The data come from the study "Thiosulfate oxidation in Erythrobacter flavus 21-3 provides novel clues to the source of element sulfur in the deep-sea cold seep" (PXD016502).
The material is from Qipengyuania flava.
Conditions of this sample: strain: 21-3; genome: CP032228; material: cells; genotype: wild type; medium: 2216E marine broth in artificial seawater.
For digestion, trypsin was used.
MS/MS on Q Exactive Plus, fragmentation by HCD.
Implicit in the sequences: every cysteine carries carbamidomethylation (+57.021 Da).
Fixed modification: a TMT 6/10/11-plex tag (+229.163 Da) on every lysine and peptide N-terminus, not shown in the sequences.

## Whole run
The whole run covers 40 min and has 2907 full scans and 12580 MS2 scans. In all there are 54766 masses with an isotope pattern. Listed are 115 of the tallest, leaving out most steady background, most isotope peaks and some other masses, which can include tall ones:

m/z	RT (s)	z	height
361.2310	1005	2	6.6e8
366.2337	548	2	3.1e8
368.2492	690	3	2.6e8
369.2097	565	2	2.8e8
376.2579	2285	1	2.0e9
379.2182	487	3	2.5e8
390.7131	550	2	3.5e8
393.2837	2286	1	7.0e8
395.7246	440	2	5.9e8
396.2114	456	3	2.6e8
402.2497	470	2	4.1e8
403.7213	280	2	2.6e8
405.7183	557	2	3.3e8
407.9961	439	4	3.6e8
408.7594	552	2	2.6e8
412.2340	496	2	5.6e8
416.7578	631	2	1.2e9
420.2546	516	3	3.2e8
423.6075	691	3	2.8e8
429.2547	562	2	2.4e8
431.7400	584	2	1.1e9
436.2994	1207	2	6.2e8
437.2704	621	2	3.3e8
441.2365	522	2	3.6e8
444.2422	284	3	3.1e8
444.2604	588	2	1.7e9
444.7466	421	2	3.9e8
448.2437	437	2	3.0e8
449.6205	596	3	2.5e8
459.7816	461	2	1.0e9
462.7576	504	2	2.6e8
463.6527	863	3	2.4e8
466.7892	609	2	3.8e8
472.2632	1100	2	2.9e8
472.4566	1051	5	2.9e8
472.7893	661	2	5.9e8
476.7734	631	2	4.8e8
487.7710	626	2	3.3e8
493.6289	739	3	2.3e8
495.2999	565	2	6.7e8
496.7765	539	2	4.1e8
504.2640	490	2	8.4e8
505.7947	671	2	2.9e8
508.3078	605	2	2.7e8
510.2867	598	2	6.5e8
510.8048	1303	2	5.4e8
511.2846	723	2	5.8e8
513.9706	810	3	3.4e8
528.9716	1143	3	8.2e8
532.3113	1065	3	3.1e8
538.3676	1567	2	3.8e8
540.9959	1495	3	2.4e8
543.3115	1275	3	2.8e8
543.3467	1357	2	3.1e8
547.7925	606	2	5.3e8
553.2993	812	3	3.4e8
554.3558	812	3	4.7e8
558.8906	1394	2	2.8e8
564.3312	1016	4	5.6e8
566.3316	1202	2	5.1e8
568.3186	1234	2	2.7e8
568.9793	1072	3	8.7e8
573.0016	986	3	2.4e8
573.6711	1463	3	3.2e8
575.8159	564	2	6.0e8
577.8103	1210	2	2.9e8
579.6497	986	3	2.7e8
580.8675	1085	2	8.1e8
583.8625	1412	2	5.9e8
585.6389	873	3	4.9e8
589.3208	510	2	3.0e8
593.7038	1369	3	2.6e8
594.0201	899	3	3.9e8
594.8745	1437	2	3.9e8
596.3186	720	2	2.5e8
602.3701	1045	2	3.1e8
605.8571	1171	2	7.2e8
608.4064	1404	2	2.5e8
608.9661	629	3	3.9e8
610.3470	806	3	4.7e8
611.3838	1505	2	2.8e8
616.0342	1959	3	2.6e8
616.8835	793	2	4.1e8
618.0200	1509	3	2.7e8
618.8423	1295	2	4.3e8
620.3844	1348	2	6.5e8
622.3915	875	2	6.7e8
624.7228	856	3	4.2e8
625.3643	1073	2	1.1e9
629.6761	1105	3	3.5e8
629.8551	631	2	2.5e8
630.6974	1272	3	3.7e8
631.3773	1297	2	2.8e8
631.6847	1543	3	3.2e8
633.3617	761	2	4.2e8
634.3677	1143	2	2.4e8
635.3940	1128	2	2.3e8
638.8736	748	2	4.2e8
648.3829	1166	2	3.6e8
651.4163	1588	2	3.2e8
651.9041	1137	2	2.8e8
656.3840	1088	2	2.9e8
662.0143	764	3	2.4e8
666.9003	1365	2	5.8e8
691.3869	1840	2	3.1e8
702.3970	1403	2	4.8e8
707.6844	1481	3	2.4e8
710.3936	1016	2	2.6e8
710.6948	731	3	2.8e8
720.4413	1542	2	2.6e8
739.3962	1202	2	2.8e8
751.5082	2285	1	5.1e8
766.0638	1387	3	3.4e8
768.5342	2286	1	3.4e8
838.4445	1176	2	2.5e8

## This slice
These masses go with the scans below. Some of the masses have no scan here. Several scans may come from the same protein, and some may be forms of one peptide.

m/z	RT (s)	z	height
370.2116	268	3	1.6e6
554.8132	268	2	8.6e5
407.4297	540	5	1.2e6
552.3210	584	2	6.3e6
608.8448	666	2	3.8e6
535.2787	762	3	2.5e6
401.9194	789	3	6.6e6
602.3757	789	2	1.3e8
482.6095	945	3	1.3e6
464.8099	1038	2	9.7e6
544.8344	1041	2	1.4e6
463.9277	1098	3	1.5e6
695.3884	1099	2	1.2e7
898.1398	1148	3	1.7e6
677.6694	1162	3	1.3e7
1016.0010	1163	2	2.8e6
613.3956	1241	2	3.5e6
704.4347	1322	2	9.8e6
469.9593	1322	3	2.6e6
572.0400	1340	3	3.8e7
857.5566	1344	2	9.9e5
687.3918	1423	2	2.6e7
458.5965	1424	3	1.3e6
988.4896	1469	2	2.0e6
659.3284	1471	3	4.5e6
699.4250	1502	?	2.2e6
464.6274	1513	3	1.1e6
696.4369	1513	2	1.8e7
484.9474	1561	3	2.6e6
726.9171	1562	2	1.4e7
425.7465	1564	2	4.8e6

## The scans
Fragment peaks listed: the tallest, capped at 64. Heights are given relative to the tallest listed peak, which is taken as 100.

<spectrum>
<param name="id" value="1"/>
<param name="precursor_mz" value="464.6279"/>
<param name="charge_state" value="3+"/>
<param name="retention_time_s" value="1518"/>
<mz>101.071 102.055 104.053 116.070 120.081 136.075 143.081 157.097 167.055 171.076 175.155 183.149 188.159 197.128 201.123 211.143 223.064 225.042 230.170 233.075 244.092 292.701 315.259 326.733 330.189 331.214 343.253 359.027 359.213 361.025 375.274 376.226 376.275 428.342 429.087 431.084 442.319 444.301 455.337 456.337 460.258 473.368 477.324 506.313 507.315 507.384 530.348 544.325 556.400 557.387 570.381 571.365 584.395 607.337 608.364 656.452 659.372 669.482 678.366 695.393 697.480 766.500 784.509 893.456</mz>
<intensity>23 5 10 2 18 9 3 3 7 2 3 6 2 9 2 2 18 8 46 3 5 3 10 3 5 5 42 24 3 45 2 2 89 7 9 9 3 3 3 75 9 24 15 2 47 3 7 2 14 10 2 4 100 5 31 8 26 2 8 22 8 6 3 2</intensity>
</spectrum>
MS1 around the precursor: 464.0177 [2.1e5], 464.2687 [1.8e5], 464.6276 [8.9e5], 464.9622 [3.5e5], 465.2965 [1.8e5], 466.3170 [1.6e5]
Explained peaks: 101.071 is imm. Q; 104.053 is imm. M; 201.123 is internal-IS; 230.170 is tag ion; 315.259 is a1; 343.253 is b1; 376.275 is y1; 428.342 is a2; 456.337 is b2; 460.258 is y6-NH3^2; 507.315 is y2; 556.400 is a3; 584.395 is b3; 608.364 is y3; 669.482 is a4; 678.366 is y4-NH3; 695.393 is y4; 697.480 is b4; 766.500 is b5-H2O; 784.509 is b5
Best candidate: LLQISTMK - secure
Source protein: Glutathione-disulfide reductase (D0Y83_13155, A0A5P6NDK8, Qipengyuania flava)

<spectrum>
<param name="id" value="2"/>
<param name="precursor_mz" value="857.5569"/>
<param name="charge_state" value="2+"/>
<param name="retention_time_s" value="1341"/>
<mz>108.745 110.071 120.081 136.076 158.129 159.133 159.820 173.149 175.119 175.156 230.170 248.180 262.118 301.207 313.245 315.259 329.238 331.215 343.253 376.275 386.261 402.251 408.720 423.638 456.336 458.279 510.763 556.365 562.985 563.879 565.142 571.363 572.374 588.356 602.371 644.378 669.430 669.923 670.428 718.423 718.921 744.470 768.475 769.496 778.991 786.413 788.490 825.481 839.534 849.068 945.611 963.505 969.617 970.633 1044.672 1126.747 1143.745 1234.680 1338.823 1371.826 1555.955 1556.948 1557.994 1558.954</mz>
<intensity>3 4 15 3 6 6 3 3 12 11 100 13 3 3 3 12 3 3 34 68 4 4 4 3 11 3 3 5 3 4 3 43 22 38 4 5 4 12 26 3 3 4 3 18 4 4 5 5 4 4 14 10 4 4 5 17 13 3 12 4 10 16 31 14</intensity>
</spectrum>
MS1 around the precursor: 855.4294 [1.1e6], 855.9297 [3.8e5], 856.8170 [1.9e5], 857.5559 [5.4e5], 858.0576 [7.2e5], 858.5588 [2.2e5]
Explained peaks: 230.170 is tag ion; 315.259 is a1; 343.253 is b1; 376.275 is y1; 456.336 is b2; 563.879 is b6^2; 571.363 is b3; 572.374 is y6^2; 588.356 is y3; 669.923 is b8^2; 670.428 is b4; 769.496 is b5; 945.611 is y4; 1044.672 is y5; 1126.747 is b6; 1143.745 is y6; 1338.823 is b8
Best candidate: LLDVVKPDK - secure
Source protein: Fe-S cluster assembly ATPase SufC (sufC, A0A5P6N8S1, Qipengyuania flava)

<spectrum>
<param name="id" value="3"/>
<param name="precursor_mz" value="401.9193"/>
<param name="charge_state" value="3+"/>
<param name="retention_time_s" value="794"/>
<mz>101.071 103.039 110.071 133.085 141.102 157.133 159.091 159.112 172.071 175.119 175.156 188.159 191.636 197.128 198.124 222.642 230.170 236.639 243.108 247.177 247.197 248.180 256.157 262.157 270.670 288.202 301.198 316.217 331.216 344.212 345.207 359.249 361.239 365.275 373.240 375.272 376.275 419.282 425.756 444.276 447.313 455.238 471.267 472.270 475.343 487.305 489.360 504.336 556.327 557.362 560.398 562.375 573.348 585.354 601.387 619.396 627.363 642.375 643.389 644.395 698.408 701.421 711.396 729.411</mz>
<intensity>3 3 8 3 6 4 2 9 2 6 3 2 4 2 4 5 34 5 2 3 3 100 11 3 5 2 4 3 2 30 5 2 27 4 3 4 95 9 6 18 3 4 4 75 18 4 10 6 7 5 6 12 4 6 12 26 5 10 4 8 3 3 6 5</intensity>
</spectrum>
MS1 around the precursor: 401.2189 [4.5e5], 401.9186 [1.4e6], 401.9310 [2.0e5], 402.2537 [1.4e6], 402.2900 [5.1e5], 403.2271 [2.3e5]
Explained peaks: 101.071 is imm. Q; 230.170 is tag ion; 301.198 is y4-H2O^2; 316.217 is a1; 344.212 is b1; 359.249 is y1-NH3; 376.275 is y1; 444.276 is a2; 472.270 is b2; 475.343 is y2; 557.362 is a3; 562.375 is y3; 585.354 is b3; 601.387 is y4-H2O; 619.396 is y4; 642.375 is b4; 711.396 is b5-H2O; 729.411 is b5
Best candidate: NQLGSVK - secure
Source protein: Glutathione-disulfide reductase (D0Y83_13155, A0A5P6NDK8, Qipengyuania flava)

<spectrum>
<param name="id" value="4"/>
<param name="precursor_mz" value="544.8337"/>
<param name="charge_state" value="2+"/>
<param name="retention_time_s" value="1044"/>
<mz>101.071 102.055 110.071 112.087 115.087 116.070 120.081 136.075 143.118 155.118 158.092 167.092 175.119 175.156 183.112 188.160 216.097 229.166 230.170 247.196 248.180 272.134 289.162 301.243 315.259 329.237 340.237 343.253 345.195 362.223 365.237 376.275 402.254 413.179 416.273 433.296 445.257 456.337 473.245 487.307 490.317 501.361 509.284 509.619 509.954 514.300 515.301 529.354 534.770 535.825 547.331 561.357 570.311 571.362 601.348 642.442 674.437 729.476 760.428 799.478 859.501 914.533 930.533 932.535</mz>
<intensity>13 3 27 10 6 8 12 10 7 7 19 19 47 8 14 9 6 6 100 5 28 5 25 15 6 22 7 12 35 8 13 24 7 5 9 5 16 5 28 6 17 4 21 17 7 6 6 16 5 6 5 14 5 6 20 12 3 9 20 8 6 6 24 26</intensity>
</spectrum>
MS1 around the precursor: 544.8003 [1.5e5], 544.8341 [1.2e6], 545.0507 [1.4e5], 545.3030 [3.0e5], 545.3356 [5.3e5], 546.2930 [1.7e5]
Explained peaks: 101.071 is imm. Q; 112.087 is imm. R-NH3; 158.092 is y1-NH3; 175.119 is y1; 230.170 is tag ion; 301.243 is a1; 329.237 is b1; 416.273 is b2; 501.361 is a3; 529.354 is b3; 535.825 is prec-H2O^2; 642.442 is b4; 729.476 is b5; 760.428 is y7; 914.533 is b7
Best candidate: VSILSQGR - secure
Source protein: Fe-S cluster assembly ATPase SufC (sufC, A0A5P6N8S1, Qipengyuania flava)

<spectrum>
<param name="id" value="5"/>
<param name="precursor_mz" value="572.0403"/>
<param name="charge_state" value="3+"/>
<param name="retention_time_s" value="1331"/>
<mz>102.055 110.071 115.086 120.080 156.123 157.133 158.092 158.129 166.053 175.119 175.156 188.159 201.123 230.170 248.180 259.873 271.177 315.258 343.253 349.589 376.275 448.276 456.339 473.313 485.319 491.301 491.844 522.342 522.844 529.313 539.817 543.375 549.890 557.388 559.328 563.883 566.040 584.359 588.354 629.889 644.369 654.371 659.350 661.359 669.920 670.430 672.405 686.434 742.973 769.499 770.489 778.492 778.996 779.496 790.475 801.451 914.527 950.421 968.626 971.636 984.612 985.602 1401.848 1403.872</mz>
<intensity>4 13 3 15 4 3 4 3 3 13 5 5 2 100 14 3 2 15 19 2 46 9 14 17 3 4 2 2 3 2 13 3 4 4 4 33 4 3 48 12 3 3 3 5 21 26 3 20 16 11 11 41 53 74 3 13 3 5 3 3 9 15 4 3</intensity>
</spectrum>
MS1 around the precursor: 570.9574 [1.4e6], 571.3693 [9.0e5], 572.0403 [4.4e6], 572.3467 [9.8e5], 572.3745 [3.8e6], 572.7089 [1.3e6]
Same neutral mass as scan 2, in a different charge state and at about the same time. Shared peaks include that scan's b1, b2, b4, b5, b6^2, b8^2, y1 and y3.
Explained peaks: 230.170 is tag ion; 315.258 is a1; 343.253 is b1; 376.275 is y1; 456.339 is b2; 473.313 is y4^2; 491.301 is y2; 522.844 is y5^2; 543.375 is a3; 563.883 is b6^2; 566.040 is prec-H2O^3; 588.354 is y3; 629.889 is y7^2; 669.920 is b8^2; 670.430 is b4; 686.434 is y8^2; 769.499 is b5
Best candidate: LLDVVKPDK - secure
Source protein: Fe-S cluster assembly ATPase SufC (sufC, A0A5P6N8S1, Qipengyuania flava)

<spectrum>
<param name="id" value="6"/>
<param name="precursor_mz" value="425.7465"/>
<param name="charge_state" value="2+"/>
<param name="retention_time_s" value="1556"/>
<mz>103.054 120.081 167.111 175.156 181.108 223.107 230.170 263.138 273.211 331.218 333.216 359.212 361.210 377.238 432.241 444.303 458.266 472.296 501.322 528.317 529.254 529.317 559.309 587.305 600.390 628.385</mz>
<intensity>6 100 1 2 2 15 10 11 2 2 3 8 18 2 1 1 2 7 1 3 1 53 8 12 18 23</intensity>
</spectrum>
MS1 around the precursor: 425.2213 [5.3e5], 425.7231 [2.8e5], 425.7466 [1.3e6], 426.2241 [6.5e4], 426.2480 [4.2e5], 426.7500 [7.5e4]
Explained peaks: none made
Best candidate: not identified

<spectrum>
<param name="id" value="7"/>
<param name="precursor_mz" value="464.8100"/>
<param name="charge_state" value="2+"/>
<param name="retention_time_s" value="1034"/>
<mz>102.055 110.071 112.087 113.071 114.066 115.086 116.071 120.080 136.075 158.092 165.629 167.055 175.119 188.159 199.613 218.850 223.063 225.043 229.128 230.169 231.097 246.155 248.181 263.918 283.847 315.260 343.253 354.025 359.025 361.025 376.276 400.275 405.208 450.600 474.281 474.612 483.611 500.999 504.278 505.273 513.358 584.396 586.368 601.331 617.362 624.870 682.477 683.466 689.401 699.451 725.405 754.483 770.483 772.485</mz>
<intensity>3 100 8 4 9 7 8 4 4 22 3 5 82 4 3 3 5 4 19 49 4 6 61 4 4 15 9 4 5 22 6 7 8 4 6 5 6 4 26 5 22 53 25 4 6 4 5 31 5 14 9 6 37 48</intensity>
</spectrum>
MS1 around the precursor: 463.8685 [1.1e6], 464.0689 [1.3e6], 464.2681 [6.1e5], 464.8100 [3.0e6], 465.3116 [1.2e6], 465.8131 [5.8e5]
Explained peaks: 112.087 is imm. R-NH3; 158.092 is y1-NH3; 175.119 is y1; 229.128 is y2-NH3; 230.169 is tag ion; 246.155 is y2; 315.260 is a1; 343.253 is b1; 400.275 is b2; 513.358 is b3; 584.396 is b4; 586.368 is y6; 683.466 is b5
Best candidate: IGLAVAR - favoured
Source protein: tRNA (Adenosine(37)-N6)-threonylcarbamoyltransferase complex dimerization subunit type 1 TsaB (tsaB, A0A5P6NDW7, Qipengyuania flava), if the peptide is right

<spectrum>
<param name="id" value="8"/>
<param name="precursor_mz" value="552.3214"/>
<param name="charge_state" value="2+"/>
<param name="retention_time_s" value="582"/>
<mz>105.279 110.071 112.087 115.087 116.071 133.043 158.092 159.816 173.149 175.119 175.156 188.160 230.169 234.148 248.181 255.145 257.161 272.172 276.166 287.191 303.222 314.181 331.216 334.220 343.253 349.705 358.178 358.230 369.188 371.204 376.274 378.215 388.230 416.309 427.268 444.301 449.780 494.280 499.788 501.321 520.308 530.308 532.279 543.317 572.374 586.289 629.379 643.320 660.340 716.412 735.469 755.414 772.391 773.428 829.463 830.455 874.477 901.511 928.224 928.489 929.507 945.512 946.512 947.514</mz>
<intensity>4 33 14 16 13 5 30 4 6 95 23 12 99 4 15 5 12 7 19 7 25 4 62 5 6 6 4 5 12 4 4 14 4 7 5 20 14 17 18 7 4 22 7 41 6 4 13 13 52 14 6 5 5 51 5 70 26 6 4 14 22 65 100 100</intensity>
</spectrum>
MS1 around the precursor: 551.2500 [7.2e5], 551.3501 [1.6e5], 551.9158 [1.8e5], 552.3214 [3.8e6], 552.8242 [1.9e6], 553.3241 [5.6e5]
Explained peaks: 112.087 is imm. R-NH3; 158.092 is y1-NH3; 175.119 is y1; 230.169 is tag ion; 257.161 is y2-NH3; 303.222 is a1; 314.181 is y3-NH3; 331.216 is b1; 371.204 is y4-NH3; 378.215 is y9-H2O^2; 388.230 is y4; 416.309 is a2; 444.301 is b2; 501.321 is b3; 532.279 is y6; 543.317 is prec-H2O^2; 586.289 is y7-NH3; 629.379 is b5; 643.320 is y8-NH3; 660.340 is y8; 716.412 is b6; 755.414 is b7-H2O; 773.428 is b7; 830.455 is b8
Best candidate: TIGAGSGGVR - secure
Source protein: Glutathione-disulfide reductase (D0Y83_13155, A0A5P6NDK8, Qipengyuania flava)

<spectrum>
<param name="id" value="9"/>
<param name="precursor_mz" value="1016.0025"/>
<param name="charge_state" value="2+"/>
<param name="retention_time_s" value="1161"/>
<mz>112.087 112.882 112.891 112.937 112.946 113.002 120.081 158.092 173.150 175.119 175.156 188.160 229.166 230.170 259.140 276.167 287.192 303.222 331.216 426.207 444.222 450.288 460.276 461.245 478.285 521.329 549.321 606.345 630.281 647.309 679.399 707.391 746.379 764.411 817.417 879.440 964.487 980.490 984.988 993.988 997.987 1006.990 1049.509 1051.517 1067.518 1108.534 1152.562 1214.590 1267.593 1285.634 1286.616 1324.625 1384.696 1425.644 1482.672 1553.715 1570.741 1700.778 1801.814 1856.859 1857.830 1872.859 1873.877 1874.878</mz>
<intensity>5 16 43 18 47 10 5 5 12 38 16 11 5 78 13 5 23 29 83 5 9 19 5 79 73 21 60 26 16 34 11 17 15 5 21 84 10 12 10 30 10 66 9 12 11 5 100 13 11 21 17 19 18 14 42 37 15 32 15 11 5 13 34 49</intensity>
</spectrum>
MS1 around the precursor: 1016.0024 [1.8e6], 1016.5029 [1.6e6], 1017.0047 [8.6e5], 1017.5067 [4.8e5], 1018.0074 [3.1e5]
Explained peaks: 112.087 is imm. R-NH3; 120.081 is imm. F; 158.092 is y1-NH3; 175.119 is y1; 230.170 is tag ion; 259.140 is y2-NH3; 276.167 is y2; 303.222 is a1; 331.216 is b1; 444.222 is y4-NH3; 450.288 is a2; 460.276 is b2-H2O; 461.245 is y4; 478.285 is b2; 521.329 is a3; 549.321 is b3; 606.345 is b4; 630.281 is y6-NH3; 647.309 is y6; 679.399 is a5; 707.391 is b5; 746.379 is y7; 764.411 is b6; 817.417 is y8; 879.440 is b7; 964.487 is y9; 980.490 is b8; 1006.990 is prec-H2O^2; 1049.509 is b9-H2O; 1051.517 is y10; 1067.518 is b9; 1152.562 is y11; 1214.590 is b10; 1267.593 is y12; 1285.634 is b11; 1324.625 is y13; 1384.696 is b12; 1425.644 is y14; 1482.672 is y15; 1553.715 is y16; 1570.741 is b14; 1700.778 is y17; 1856.859 is b17
Best candidate: TFAGTGDTSFAVGEGQTR - secure
Source protein: SPOR domain-containing protein (D0Y83_06960, A0A5P6NAI5, Qipengyuania flava)

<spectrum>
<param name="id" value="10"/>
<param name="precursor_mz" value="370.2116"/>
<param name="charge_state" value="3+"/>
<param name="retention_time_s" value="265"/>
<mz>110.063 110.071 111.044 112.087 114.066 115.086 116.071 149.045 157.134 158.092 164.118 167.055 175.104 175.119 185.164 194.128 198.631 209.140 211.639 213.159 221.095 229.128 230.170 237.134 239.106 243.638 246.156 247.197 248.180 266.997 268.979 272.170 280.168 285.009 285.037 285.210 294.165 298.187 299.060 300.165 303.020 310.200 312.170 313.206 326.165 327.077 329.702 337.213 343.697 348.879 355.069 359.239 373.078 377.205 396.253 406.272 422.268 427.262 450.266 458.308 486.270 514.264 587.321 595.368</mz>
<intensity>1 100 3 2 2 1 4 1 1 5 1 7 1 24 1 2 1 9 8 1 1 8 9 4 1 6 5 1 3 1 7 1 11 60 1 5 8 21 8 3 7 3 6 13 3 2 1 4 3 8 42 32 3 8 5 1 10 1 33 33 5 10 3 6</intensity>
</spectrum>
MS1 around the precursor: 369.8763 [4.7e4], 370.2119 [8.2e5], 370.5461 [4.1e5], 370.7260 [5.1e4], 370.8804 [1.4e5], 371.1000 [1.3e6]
Explained peaks: 110.071 is imm. H; 112.087 is imm. R-NH3; 158.092 is y1-NH3; 175.119 is y1; 185.164 is internal-VL-CO; 209.140 is internal-HV-CO; 213.159 is internal-VL; 229.128 is y2-NH3; 230.170 is tag ion; 237.134 is internal-HV; 246.156 is y2; 298.187 is y5^2; 326.165 is b3^2; 348.879 is prec-CH4SO^3; 359.239 is y3; 377.205 is b1; 450.266 is b2-CH4SO; 458.308 is y4; 486.270 is a2; 514.264 is b2; 587.321 is b3-CH4SO; 595.368 is y5
Best candidate: M[Oxidation]HHVLAR - secure
Source protein: UDP-N-acetyl-D-mannosamine dehydrogenase (D0Y83_02710, A0A5P6N8F0, Qipengyuania flava)

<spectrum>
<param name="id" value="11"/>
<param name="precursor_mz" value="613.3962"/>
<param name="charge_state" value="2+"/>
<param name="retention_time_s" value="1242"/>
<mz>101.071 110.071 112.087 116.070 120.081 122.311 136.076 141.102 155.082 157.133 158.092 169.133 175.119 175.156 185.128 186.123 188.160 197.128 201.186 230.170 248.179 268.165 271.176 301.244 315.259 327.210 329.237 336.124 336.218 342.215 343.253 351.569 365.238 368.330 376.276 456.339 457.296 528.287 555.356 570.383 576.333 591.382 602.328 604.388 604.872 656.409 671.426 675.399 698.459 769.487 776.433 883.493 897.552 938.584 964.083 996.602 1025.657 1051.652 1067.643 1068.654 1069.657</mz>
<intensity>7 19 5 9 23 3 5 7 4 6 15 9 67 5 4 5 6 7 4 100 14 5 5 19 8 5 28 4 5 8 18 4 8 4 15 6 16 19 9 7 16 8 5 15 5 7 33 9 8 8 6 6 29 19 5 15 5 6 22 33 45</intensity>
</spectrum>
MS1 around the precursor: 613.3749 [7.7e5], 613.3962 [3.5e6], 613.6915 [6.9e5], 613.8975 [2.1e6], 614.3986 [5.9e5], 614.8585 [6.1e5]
Explained peaks: 101.071 is imm. Q; 112.087 is imm. R-NH3; 158.092 is y1-NH3; 175.119 is y1; 230.170 is tag ion; 268.165 is internal-PVA; 271.176 is y2-NH3; 301.244 is a1; 329.237 is b1; 342.215 is y3-NH3; 457.296 is b2; 555.356 is y5; 570.383 is b3; 604.388 is prec-H2O^2; 604.872 is prec-NH3^2; 656.409 is y6; 671.426 is b4; 769.487 is y7; 897.552 is y8; 938.584 is b7; 1051.652 is b8
Best candidate: VQLTPVAIR - secure
Source protein: Glutathione-disulfide reductase (D0Y83_13155, A0A5P6NDK8, Qipengyuania flava)

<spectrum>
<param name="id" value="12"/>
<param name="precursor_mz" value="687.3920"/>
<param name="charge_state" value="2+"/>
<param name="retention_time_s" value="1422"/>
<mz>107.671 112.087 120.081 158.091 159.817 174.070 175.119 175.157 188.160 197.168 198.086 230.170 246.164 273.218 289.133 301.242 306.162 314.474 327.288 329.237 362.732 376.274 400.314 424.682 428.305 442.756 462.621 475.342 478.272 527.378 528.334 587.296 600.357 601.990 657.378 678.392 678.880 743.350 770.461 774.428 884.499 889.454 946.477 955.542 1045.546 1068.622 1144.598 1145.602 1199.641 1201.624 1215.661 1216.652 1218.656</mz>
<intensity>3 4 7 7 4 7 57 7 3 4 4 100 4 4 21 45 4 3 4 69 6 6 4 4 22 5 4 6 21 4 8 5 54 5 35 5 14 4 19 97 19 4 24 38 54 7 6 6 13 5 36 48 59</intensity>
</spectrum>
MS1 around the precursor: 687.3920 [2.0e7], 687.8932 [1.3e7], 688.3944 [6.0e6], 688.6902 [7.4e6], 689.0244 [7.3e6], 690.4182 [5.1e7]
Explained peaks: 112.087 is imm. R-NH3; 158.091 is y1-NH3; 175.119 is y1; 230.170 is tag ion; 289.133 is y2-NH3; 301.242 is a1; 306.162 is y2; 329.237 is b1; 400.314 is a2; 428.305 is b2; 587.296 is y5-NH3; 600.357 is b4; 657.378 is b5; 678.392 is prec-H2O^2; 678.880 is prec-NH3^2; 770.461 is b6; 774.428 is y7; 884.499 is b7; 889.454 is y8; 946.477 is y9; 955.542 is b8; 1045.546 is y10; 1068.622 is b9
Best candidate: VVGDGINAIMR - secure
Source protein: Fe-S cluster assembly ATPase SufC (sufC, A0A5P6N8S1, Qipengyuania flava)

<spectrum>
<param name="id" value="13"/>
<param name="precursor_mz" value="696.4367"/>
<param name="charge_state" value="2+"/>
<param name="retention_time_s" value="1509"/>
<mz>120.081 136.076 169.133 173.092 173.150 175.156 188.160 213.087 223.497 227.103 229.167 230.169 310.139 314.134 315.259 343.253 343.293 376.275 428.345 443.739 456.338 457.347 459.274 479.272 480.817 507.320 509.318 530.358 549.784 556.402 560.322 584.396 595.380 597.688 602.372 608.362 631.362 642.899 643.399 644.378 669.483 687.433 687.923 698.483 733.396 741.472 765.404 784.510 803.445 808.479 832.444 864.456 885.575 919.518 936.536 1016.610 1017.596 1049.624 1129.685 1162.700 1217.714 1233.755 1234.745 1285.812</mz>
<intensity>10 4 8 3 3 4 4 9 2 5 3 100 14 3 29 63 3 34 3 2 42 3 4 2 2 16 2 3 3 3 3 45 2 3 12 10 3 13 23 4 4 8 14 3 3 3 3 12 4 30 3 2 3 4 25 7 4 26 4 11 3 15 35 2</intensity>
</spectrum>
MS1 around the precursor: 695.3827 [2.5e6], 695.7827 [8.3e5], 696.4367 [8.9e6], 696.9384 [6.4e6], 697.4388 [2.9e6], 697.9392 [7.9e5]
Same neutral mass as scan 1, at another charge and at about the same time. Recurring here: scan 1's b1, b2, b3, b5, y1, y2 and y3.
Explained peaks: 230.169 is tag ion; 315.259 is a1; 343.253 is b1; 376.275 is y1; 428.345 is a2; 456.338 is b2; 507.320 is y2; 556.402 is a3; 584.396 is b3; 608.362 is y3; 687.433 is prec-H2O^2; 687.923 is prec-NH3^2; 784.510 is b5; 808.479 is y5; 919.518 is y6-NH3; 936.536 is y6; 1016.610 is b7; 1049.624 is y7
Best candidate: LLQISTMK - secure
Source protein: Glutathione-disulfide reductase (D0Y83_13155, A0A5P6NDK8, Qipengyuania flava)
Looks chimeric with: TQTATATETAFDLTPPDPVPEVKPEK/5 at m/z 694.98, with 459.274 is b2; 560.322 is b3; 602.372 is y3; 631.362 is b4; 803.445 is b6

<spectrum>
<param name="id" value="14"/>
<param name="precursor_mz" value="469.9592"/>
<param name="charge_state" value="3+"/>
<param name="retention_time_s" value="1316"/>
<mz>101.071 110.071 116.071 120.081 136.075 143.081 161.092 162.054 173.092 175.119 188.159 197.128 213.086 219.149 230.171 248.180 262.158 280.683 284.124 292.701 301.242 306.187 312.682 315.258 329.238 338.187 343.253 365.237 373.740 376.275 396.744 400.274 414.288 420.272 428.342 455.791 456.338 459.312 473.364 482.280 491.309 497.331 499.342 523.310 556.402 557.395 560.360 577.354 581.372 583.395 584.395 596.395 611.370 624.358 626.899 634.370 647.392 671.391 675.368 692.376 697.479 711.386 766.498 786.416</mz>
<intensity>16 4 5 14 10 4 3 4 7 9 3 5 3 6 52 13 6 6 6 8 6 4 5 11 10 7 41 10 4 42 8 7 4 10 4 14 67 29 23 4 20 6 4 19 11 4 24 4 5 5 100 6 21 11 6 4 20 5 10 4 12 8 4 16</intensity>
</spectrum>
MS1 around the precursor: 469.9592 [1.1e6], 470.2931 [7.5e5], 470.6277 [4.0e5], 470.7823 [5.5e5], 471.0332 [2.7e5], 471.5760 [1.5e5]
Against scan 1, this peptide measures about 15.99 Da heavier. Shared peaks include that scan's b1, b2, b3, b4 and y1. Moved by the same mass: scan 1's y2 to 523.310, y3 to 624.358, y4 to 711.386.
Explained peaks: 101.071 is imm. Q; 230.171 is tag ion; 262.158 is y2^2; 280.683 is y3-CH4SO^2; 312.682 is y3^2; 315.258 is a1; 343.253 is b1; 376.275 is y1; 428.342 is a2; 456.338 is b2; 459.312 is y2-CH4SO; 523.310 is y2; 556.402 is a3; 560.360 is y3-CH4SO; 584.395 is b3; 624.358 is y3; 647.392 is y4-CH4SO; 697.479 is b4; 711.386 is y4; 766.498 is b5-H2O
Best candidate: LLQISTM[Oxidation]K - secure
Source protein: Glutathione-disulfide reductase (D0Y83_13155, A0A5P6NDK8, Qipengyuania flava)

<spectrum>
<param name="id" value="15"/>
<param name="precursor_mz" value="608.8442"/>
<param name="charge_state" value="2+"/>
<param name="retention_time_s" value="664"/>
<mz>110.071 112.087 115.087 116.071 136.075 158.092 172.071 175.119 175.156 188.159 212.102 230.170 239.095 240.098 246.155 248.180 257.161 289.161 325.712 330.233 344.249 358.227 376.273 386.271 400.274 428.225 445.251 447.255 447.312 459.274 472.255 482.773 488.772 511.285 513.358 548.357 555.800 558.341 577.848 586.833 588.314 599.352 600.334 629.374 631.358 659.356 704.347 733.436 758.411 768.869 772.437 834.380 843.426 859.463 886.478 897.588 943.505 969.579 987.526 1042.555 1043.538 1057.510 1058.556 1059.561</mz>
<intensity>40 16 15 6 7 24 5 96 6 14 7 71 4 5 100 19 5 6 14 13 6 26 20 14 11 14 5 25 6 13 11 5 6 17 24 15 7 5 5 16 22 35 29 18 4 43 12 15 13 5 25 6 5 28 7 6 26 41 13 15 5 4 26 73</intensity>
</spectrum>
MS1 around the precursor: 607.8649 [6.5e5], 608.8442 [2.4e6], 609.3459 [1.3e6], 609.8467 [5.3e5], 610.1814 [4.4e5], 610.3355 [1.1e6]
Explained peaks: 112.087 is imm. R-NH3; 158.092 is y1-NH3; 175.119 is y1; 230.170 is tag ion; 257.161 is y2-NH3; 330.233 is a1; 358.227 is b1; 428.225 is y4-NH3; 445.251 is y4; 459.274 is b2; 558.341 is y5; 588.314 is b3; 600.334 is prec-NH3^2; 629.374 is y6; 631.358 is a4; 659.356 is b4; 758.411 is y7; 772.437 is b5; 859.463 is y8; 886.478 is b6; 943.505 is b7; 1042.555 is b8
Best candidate: QTEALNGVR - secure
Source protein: SPOR domain-containing protein (D0Y83_06960, A0A5P6NAI5, Qipengyuania flava)

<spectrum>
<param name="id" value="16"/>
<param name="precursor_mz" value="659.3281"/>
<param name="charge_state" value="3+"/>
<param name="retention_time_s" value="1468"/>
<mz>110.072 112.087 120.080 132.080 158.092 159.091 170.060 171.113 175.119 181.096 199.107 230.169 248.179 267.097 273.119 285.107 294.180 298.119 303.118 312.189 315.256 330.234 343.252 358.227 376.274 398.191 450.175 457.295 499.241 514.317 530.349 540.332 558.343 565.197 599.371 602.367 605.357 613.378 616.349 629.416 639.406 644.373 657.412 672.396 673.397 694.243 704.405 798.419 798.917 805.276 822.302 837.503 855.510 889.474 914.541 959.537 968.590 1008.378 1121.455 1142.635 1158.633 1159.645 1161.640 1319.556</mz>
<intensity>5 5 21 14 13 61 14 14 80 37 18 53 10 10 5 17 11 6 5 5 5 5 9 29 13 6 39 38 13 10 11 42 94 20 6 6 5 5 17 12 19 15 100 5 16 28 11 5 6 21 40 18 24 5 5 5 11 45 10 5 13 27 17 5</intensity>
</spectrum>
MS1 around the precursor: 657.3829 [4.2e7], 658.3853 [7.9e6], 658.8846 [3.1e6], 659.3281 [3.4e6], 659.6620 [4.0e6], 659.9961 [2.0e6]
Explained peaks: 112.087 is imm. R-NH3; 158.092 is y1-NH3; 159.091 is imm. W; 171.113 is internal-AV; 175.119 is y1; 181.096 is internal-PT-H2O; 199.107 is internal-PT; 230.169 is tag ion; 273.119 is y2-NH3; 294.180 is internal-PTL-H2O; 312.189 is internal-PTL; 330.234 is a2; 358.227 is b2; 450.175 is y3; 457.295 is b3; 530.349 is a4; 540.332 is b4-H2O; 558.343 is b4; 565.197 is y4; 629.416 is a5; 639.406 is b5-H2O; 657.412 is b5; 694.243 is y5; 805.276 is y6-NH3; 822.302 is y6; 837.503 is b7-H2O; 855.510 is b7; 968.590 is b8; 1008.378 is y7; 1121.455 is y8; 1319.556 is y10
Best candidate: GAVTVPTLWQEDCDR - secure
Source protein: ATP-grasp domain-containing protein (EKJ_07420, A0A3T1CFZ0, Qipengyuania flava)

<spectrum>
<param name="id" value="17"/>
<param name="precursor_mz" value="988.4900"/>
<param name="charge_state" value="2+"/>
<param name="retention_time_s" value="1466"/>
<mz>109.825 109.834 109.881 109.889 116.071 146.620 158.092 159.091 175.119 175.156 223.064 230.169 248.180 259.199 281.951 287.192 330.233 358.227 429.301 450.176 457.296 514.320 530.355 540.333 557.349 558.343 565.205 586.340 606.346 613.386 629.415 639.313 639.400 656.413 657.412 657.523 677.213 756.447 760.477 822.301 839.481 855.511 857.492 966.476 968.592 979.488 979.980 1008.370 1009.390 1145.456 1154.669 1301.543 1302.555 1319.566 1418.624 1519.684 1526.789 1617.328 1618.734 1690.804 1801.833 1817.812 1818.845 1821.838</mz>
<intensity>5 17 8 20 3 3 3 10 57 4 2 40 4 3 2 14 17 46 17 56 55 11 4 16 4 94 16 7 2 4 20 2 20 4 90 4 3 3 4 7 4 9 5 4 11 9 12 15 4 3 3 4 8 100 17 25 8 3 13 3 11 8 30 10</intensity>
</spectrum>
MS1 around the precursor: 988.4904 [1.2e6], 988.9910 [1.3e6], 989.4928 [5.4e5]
The same neutral mass as scan 16, in a different charge state and at about the same time. Shared peaks include scan 16's b7, b8, y1, y3, y4, y6, y7 and y10.
Explained peaks: 158.092 is y1-NH3; 159.091 is imm. W; 175.119 is y1; 230.169 is tag ion; 259.199 is a1; 287.192 is b1; 330.233 is a2; 358.227 is b2; 429.301 is a3; 450.176 is y3; 457.296 is b3; 540.333 is b4-H2O; 558.343 is b4; 565.205 is y4; 629.415 is a5; 639.400 is b5-H2O; 657.412 is b5; 677.213 is y5-NH3; 822.301 is y6; 855.511 is b7; 968.592 is b8; 979.488 is prec-H2O^2; 979.980 is prec-NH3^2; 1008.370 is y7; 1154.669 is b9; 1301.543 is y10-H2O; 1302.555 is y10-NH3; 1319.566 is y10; 1418.624 is y11; 1519.684 is y12; 1526.789 is b12; 1618.734 is y13; 1801.833 is b14
Best candidate: GAVTVPTLWQEDCDR - secure
Source protein: ATP-grasp domain-containing protein (EKJ_07420, A0A3T1CFZ0, Qipengyuania flava)

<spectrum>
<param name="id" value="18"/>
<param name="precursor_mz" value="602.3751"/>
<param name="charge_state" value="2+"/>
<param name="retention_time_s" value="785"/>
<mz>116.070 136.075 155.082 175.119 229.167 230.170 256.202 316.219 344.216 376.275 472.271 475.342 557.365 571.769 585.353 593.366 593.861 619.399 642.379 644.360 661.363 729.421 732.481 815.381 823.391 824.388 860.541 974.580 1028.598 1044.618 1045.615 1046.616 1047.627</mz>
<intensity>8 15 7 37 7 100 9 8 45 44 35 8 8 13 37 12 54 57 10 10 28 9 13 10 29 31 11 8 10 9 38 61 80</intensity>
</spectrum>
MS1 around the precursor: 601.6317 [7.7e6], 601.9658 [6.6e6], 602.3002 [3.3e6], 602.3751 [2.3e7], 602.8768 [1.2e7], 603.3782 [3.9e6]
The same neutral mass as scan 3, at another charge and at about the same time. Shared peaks include scan 3's b1, b2, b3, b4, b5, y1, y2 and y4.
Explained peaks: 230.170 is tag ion; 316.219 is a1; 344.216 is b1; 376.275 is y1; 472.271 is b2; 475.342 is y2; 557.365 is a3; 585.353 is b3; 593.366 is prec-H2O^2; 593.861 is prec-NH3^2; 619.399 is y4; 642.379 is b4; 729.421 is b5; 732.481 is y5; 860.541 is y6
Best candidate: NQLGSVK - secure
Source protein: Glutathione-disulfide reductase (D0Y83_13155, A0A5P6NDK8, Qipengyuania flava)

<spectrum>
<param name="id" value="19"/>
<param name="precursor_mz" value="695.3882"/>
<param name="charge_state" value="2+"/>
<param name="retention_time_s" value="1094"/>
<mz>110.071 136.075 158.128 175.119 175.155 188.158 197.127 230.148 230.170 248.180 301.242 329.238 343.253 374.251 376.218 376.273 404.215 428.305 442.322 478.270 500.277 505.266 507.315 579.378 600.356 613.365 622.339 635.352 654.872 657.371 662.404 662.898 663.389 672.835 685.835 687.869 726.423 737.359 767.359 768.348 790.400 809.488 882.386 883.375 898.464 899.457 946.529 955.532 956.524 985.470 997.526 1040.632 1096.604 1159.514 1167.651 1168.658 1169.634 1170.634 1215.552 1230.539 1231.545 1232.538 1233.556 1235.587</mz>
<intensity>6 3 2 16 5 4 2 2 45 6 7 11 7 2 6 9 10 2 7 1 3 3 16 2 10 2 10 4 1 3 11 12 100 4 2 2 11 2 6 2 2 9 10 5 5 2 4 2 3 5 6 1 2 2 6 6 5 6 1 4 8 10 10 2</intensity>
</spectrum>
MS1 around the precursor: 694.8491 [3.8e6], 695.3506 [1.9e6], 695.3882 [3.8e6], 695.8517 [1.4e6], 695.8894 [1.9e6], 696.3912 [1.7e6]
Compared with scan 12, this peptide measures about 15.99 Da heavier. The peaks in common include scan 12's b1, b2, b4, b5, b8 and y1.
Explained peaks: 175.119 is y1; 230.170 is tag ion; 301.242 is a1; 329.238 is b1; 428.305 is b2; 600.356 is b4; 657.371 is b5; 663.389 is prec-CH4SO^2; 726.423 is y7-CH4SO; 898.464 is y9-CH4SO; 955.532 is b8
Best candidate: VVGDGINAIM[Oxidation]R - probable
Source protein: Fe-S cluster assembly ATPase SufC (sufC, A0A5P6N8S1, Qipengyuania flava)

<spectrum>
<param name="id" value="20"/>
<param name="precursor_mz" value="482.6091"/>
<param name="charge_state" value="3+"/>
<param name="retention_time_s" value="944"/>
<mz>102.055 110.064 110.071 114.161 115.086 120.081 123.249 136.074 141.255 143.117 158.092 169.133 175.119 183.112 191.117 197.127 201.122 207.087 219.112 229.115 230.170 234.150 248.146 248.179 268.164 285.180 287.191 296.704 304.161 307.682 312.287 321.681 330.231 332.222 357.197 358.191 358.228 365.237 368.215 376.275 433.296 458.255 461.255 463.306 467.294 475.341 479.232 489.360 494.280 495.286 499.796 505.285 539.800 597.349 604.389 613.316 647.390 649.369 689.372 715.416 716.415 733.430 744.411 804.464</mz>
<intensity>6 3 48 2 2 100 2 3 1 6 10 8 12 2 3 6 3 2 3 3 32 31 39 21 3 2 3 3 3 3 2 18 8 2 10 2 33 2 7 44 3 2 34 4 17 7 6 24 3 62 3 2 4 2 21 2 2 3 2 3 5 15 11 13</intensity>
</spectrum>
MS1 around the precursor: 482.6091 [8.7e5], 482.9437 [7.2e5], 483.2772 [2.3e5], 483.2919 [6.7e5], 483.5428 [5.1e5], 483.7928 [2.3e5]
Explained peaks: 102.055 is imm. E; 110.071 is imm. H; 120.081 is imm. F; 191.117 is internal-FA-CO; 201.122 is internal-DL-CO; 219.112 is internal-FA; 229.115 is internal-DL; 230.170 is tag ion; 248.146 is b3^2; 287.191 is b1; 321.681 is b4^2; 330.231 is a2; 357.197 is b5^2; 358.228 is b2; 376.275 is y1; 467.294 is a3; 479.232 is b7^2; 489.360 is y2; 495.286 is b3; 604.389 is y3; 715.416 is y4-H2O; 733.430 is y4; 804.464 is y5
Best candidate: GAHFAEDLK - secure
Source protein: Glutathione-disulfide reductase (D0Y83_13155, A0A5P6NDK8, Qipengyuania flava)

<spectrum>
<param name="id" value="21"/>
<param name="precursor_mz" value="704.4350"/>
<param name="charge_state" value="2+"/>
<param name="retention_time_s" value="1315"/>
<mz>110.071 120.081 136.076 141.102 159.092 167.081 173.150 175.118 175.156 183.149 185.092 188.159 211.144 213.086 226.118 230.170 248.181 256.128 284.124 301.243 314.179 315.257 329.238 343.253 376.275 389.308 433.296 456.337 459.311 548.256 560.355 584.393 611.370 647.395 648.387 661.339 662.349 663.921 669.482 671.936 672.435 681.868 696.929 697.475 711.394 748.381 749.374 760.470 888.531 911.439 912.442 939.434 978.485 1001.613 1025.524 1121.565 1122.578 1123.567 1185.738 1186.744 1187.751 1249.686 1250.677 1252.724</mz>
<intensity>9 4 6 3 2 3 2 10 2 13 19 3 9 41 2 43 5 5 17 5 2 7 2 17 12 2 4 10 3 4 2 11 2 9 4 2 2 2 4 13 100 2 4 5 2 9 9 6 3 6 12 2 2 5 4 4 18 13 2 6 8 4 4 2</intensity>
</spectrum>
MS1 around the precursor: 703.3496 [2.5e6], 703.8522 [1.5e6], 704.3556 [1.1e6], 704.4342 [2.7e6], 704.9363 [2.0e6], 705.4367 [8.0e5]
The same neutral mass as scan 14, at another charge and at about the same time. Recurring here: that scan's b1, b2, b3, b4, y1 and y4.
Explained peaks: 230.170 is tag ion; 315.257 is a1; 343.253 is b1; 376.275 is y1; 456.337 is b2; 459.311 is y2-CH4SO; 560.355 is y3-CH4SO; 584.393 is b3; 647.395 is y4-CH4SO; 669.482 is a4; 672.435 is prec-CH4SO^2; 697.475 is b4; 711.394 is y4; 760.470 is y5-CH4SO; 888.531 is y6-CH4SO; 1001.613 is y7-CH4SO
Best candidate: LLQISTM[Oxidation]K - probable
Source protein: Glutathione-disulfide reductase (D0Y83_13155, A0A5P6NDK8, Qipengyuania flava)

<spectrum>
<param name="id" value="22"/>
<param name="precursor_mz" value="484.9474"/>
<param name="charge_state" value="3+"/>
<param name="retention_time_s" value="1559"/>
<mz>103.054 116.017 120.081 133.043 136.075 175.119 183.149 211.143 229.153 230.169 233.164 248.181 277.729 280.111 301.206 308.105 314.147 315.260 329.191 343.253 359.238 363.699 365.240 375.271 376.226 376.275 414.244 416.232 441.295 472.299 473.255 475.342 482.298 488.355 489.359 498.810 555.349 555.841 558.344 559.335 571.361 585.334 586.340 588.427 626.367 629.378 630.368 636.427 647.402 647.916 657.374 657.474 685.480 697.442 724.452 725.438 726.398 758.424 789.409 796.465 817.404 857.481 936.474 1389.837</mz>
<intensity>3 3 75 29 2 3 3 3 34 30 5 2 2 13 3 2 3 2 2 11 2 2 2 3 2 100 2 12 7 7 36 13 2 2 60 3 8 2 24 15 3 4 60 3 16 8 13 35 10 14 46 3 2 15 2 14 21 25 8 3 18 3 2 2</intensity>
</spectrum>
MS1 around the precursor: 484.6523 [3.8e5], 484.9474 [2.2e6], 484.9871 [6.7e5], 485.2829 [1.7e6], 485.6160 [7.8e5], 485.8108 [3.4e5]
Explained peaks: 120.081 is imm. F; 133.043 is imm. C(cam); 230.169 is tag ion; 280.111 is internal-CF-CO; 301.206 is b1; 308.105 is internal-CF; 376.275 is y1; 416.232 is b2; 473.255 is b3; 489.359 is y2; 558.344 is a4; 586.340 is b4; 629.378 is a5; 636.427 is y3; 657.374 is b5; 789.409 is a6; 796.465 is y4; 817.404 is b6
Best candidate: ADGLACFIK - secure
Source protein: SPOR domain-containing protein (D0Y83_06960, A0A5P6NAI5, Qipengyuania flava)

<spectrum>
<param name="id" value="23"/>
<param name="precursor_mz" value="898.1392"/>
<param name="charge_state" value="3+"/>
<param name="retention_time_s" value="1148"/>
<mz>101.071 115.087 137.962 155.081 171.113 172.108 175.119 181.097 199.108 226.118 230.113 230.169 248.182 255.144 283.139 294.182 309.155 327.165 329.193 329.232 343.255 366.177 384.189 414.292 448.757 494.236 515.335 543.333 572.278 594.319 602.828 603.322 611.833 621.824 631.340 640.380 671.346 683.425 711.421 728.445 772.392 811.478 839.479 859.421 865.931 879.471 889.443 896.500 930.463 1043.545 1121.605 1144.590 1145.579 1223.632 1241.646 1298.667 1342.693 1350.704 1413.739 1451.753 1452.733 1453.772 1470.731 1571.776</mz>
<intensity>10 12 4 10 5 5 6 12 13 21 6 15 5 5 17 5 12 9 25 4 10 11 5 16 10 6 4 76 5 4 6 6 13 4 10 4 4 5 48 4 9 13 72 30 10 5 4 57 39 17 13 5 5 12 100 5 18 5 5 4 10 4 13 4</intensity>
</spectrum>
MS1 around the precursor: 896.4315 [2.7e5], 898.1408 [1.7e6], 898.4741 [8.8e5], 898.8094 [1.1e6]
Explained peaks: 101.071 is imm. Q; 155.081 is internal-GP; 171.113 is internal-TP-CO; 175.119 is y1; 181.097 is internal-TP-H2O; 199.108 is internal-TP; 226.118 is internal-PQ; 230.113 is internal-QT; 230.169 is tag ion; 255.144 is y2-NH3; 283.139 is internal-QGP; 309.155 is internal-PQT-H2O; 327.165 is internal-PQT; 329.193 is y3; 343.255 is b1; 384.189 is internal-GPQT; 414.292 is b2; 515.335 is a3; 543.333 is b3; 572.278 is y5; 640.380 is b4; 671.346 is y6; 683.425 is a5; 711.421 is b5; 772.392 is y7; 839.479 is b6; 859.421 is y8; 879.471 is b7-NH3; 896.500 is b7; 930.463 is y9; 1043.545 is y10; 1121.605 is b9; 1144.590 is y11; 1223.632 is y12-H2O; 1241.646 is y12; 1342.693 is y13; 1350.704 is b12; 1413.739 is y14; 1451.753 is b13; 1452.733 is y15-H2O; 1470.731 is y15
Best candidate: LAEPAQGPQTGATPTIASTVNEGPR - secure
Source protein: SPOR domain-containing protein (D0Y83_06960, A0A5P6NAI5, Qipengyuania flava)

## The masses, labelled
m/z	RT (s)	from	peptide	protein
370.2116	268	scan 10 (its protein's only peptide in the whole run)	M[Oxidation]HHVLAR	UDP-N-acetyl-D-mannosamine dehydrogenase (A0A5P6N8F0) (rests on one peptide)
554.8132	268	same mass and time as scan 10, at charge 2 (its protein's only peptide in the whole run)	M[Oxidation]HHVLAR	UDP-N-acetyl-D-mannosamine dehydrogenase (A0A5P6N8F0) (rests on one peptide)
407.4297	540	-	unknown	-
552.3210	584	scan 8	TIGAGSGGVR	Glutathione-disulfide reductase (A0A5P6NDK8)
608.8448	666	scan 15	QTEALNGVR	SPOR domain-containing protein (A0A5P6NAI5)
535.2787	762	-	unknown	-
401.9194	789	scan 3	NQLGSVK	Glutathione-disulfide reductase (A0A5P6NDK8)
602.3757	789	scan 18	NQLGSVK	Glutathione-disulfide reductase (A0A5P6NDK8)
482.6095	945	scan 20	GAHFAEDLK	Glutathione-disulfide reductase (A0A5P6NDK8)
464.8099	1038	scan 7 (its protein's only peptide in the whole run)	IGLAVAR (uncertain)	tsaB, if the peptide is right (rests on one peptide)
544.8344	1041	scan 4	VSILSQGR	sufC
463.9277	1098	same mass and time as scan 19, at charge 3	VVGDGINAIM[Oxidation]R	sufC
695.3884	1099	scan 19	VVGDGINAIM[Oxidation]R	sufC
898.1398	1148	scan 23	LAEPAQGPQTGATPTIASTVNEGPR	SPOR domain-containing protein (A0A5P6NAI5)
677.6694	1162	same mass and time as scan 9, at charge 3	TFAGTGDTSFAVGEGQTR	SPOR domain-containing protein (A0A5P6NAI5)
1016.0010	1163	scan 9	TFAGTGDTSFAVGEGQTR	SPOR domain-containing protein (A0A5P6NAI5)
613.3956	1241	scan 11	VQLTPVAIR	Glutathione-disulfide reductase (A0A5P6NDK8)
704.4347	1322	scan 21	LLQISTM[Oxidation]K	Glutathione-disulfide reductase (A0A5P6NDK8)
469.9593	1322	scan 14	LLQISTM[Oxidation]K	Glutathione-disulfide reductase (A0A5P6NDK8)
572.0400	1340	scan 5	LLDVVKPDK	sufC
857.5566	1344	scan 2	LLDVVKPDK	sufC
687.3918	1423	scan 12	VVGDGINAIMR	sufC
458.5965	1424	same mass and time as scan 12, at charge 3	VVGDGINAIMR	sufC
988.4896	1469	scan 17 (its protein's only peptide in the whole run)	GAVTVPTLWQEDCDR	ATP-grasp domain-containing protein (A0A3T1CFZ0) (rests on one peptide)
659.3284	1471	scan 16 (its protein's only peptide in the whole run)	GAVTVPTLWQEDCDR	ATP-grasp domain-containing protein (A0A3T1CFZ0) (rests on one peptide)
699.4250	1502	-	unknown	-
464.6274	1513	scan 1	LLQISTMK	Glutathione-disulfide reductase (A0A5P6NDK8)
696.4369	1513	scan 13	LLQISTMK	Glutathione-disulfide reductase (A0A5P6NDK8)
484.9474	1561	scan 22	ADGLACFIK	SPOR domain-containing protein (A0A5P6NAI5)
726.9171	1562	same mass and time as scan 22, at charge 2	ADGLACFIK	SPOR domain-containing protein (A0A5P6NAI5)
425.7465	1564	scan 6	unknown	-

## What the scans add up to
- Scans 1, 3, 8, 11, 13, 14, 18, 20 and 21: 5 peptides of Glutathione-disulfide reductase (D0Y83_13155, A0A5P6NDK8, Qipengyuania flava). These scans cover residues 15-24, 62-70, 220-227, 314-322 and 367-373 of its 454 residues.
- Scans 2, 4, 5, 12 and 19: 3 peptides of Fe-S cluster assembly ATPase SufC (sufC, A0A5P6N8S1, Qipengyuania flava). These scans cover residues 183-193 and 208-224 of its 248 residues.
- Scans 9, 15, 22 and 23: 4 peptides of SPOR domain-containing protein (D0Y83_06960, A0A5P6NAI5, Qipengyuania flava). These scans cover residues 101-118, 122-146, 177-185 and 220-228 of its 228 residues.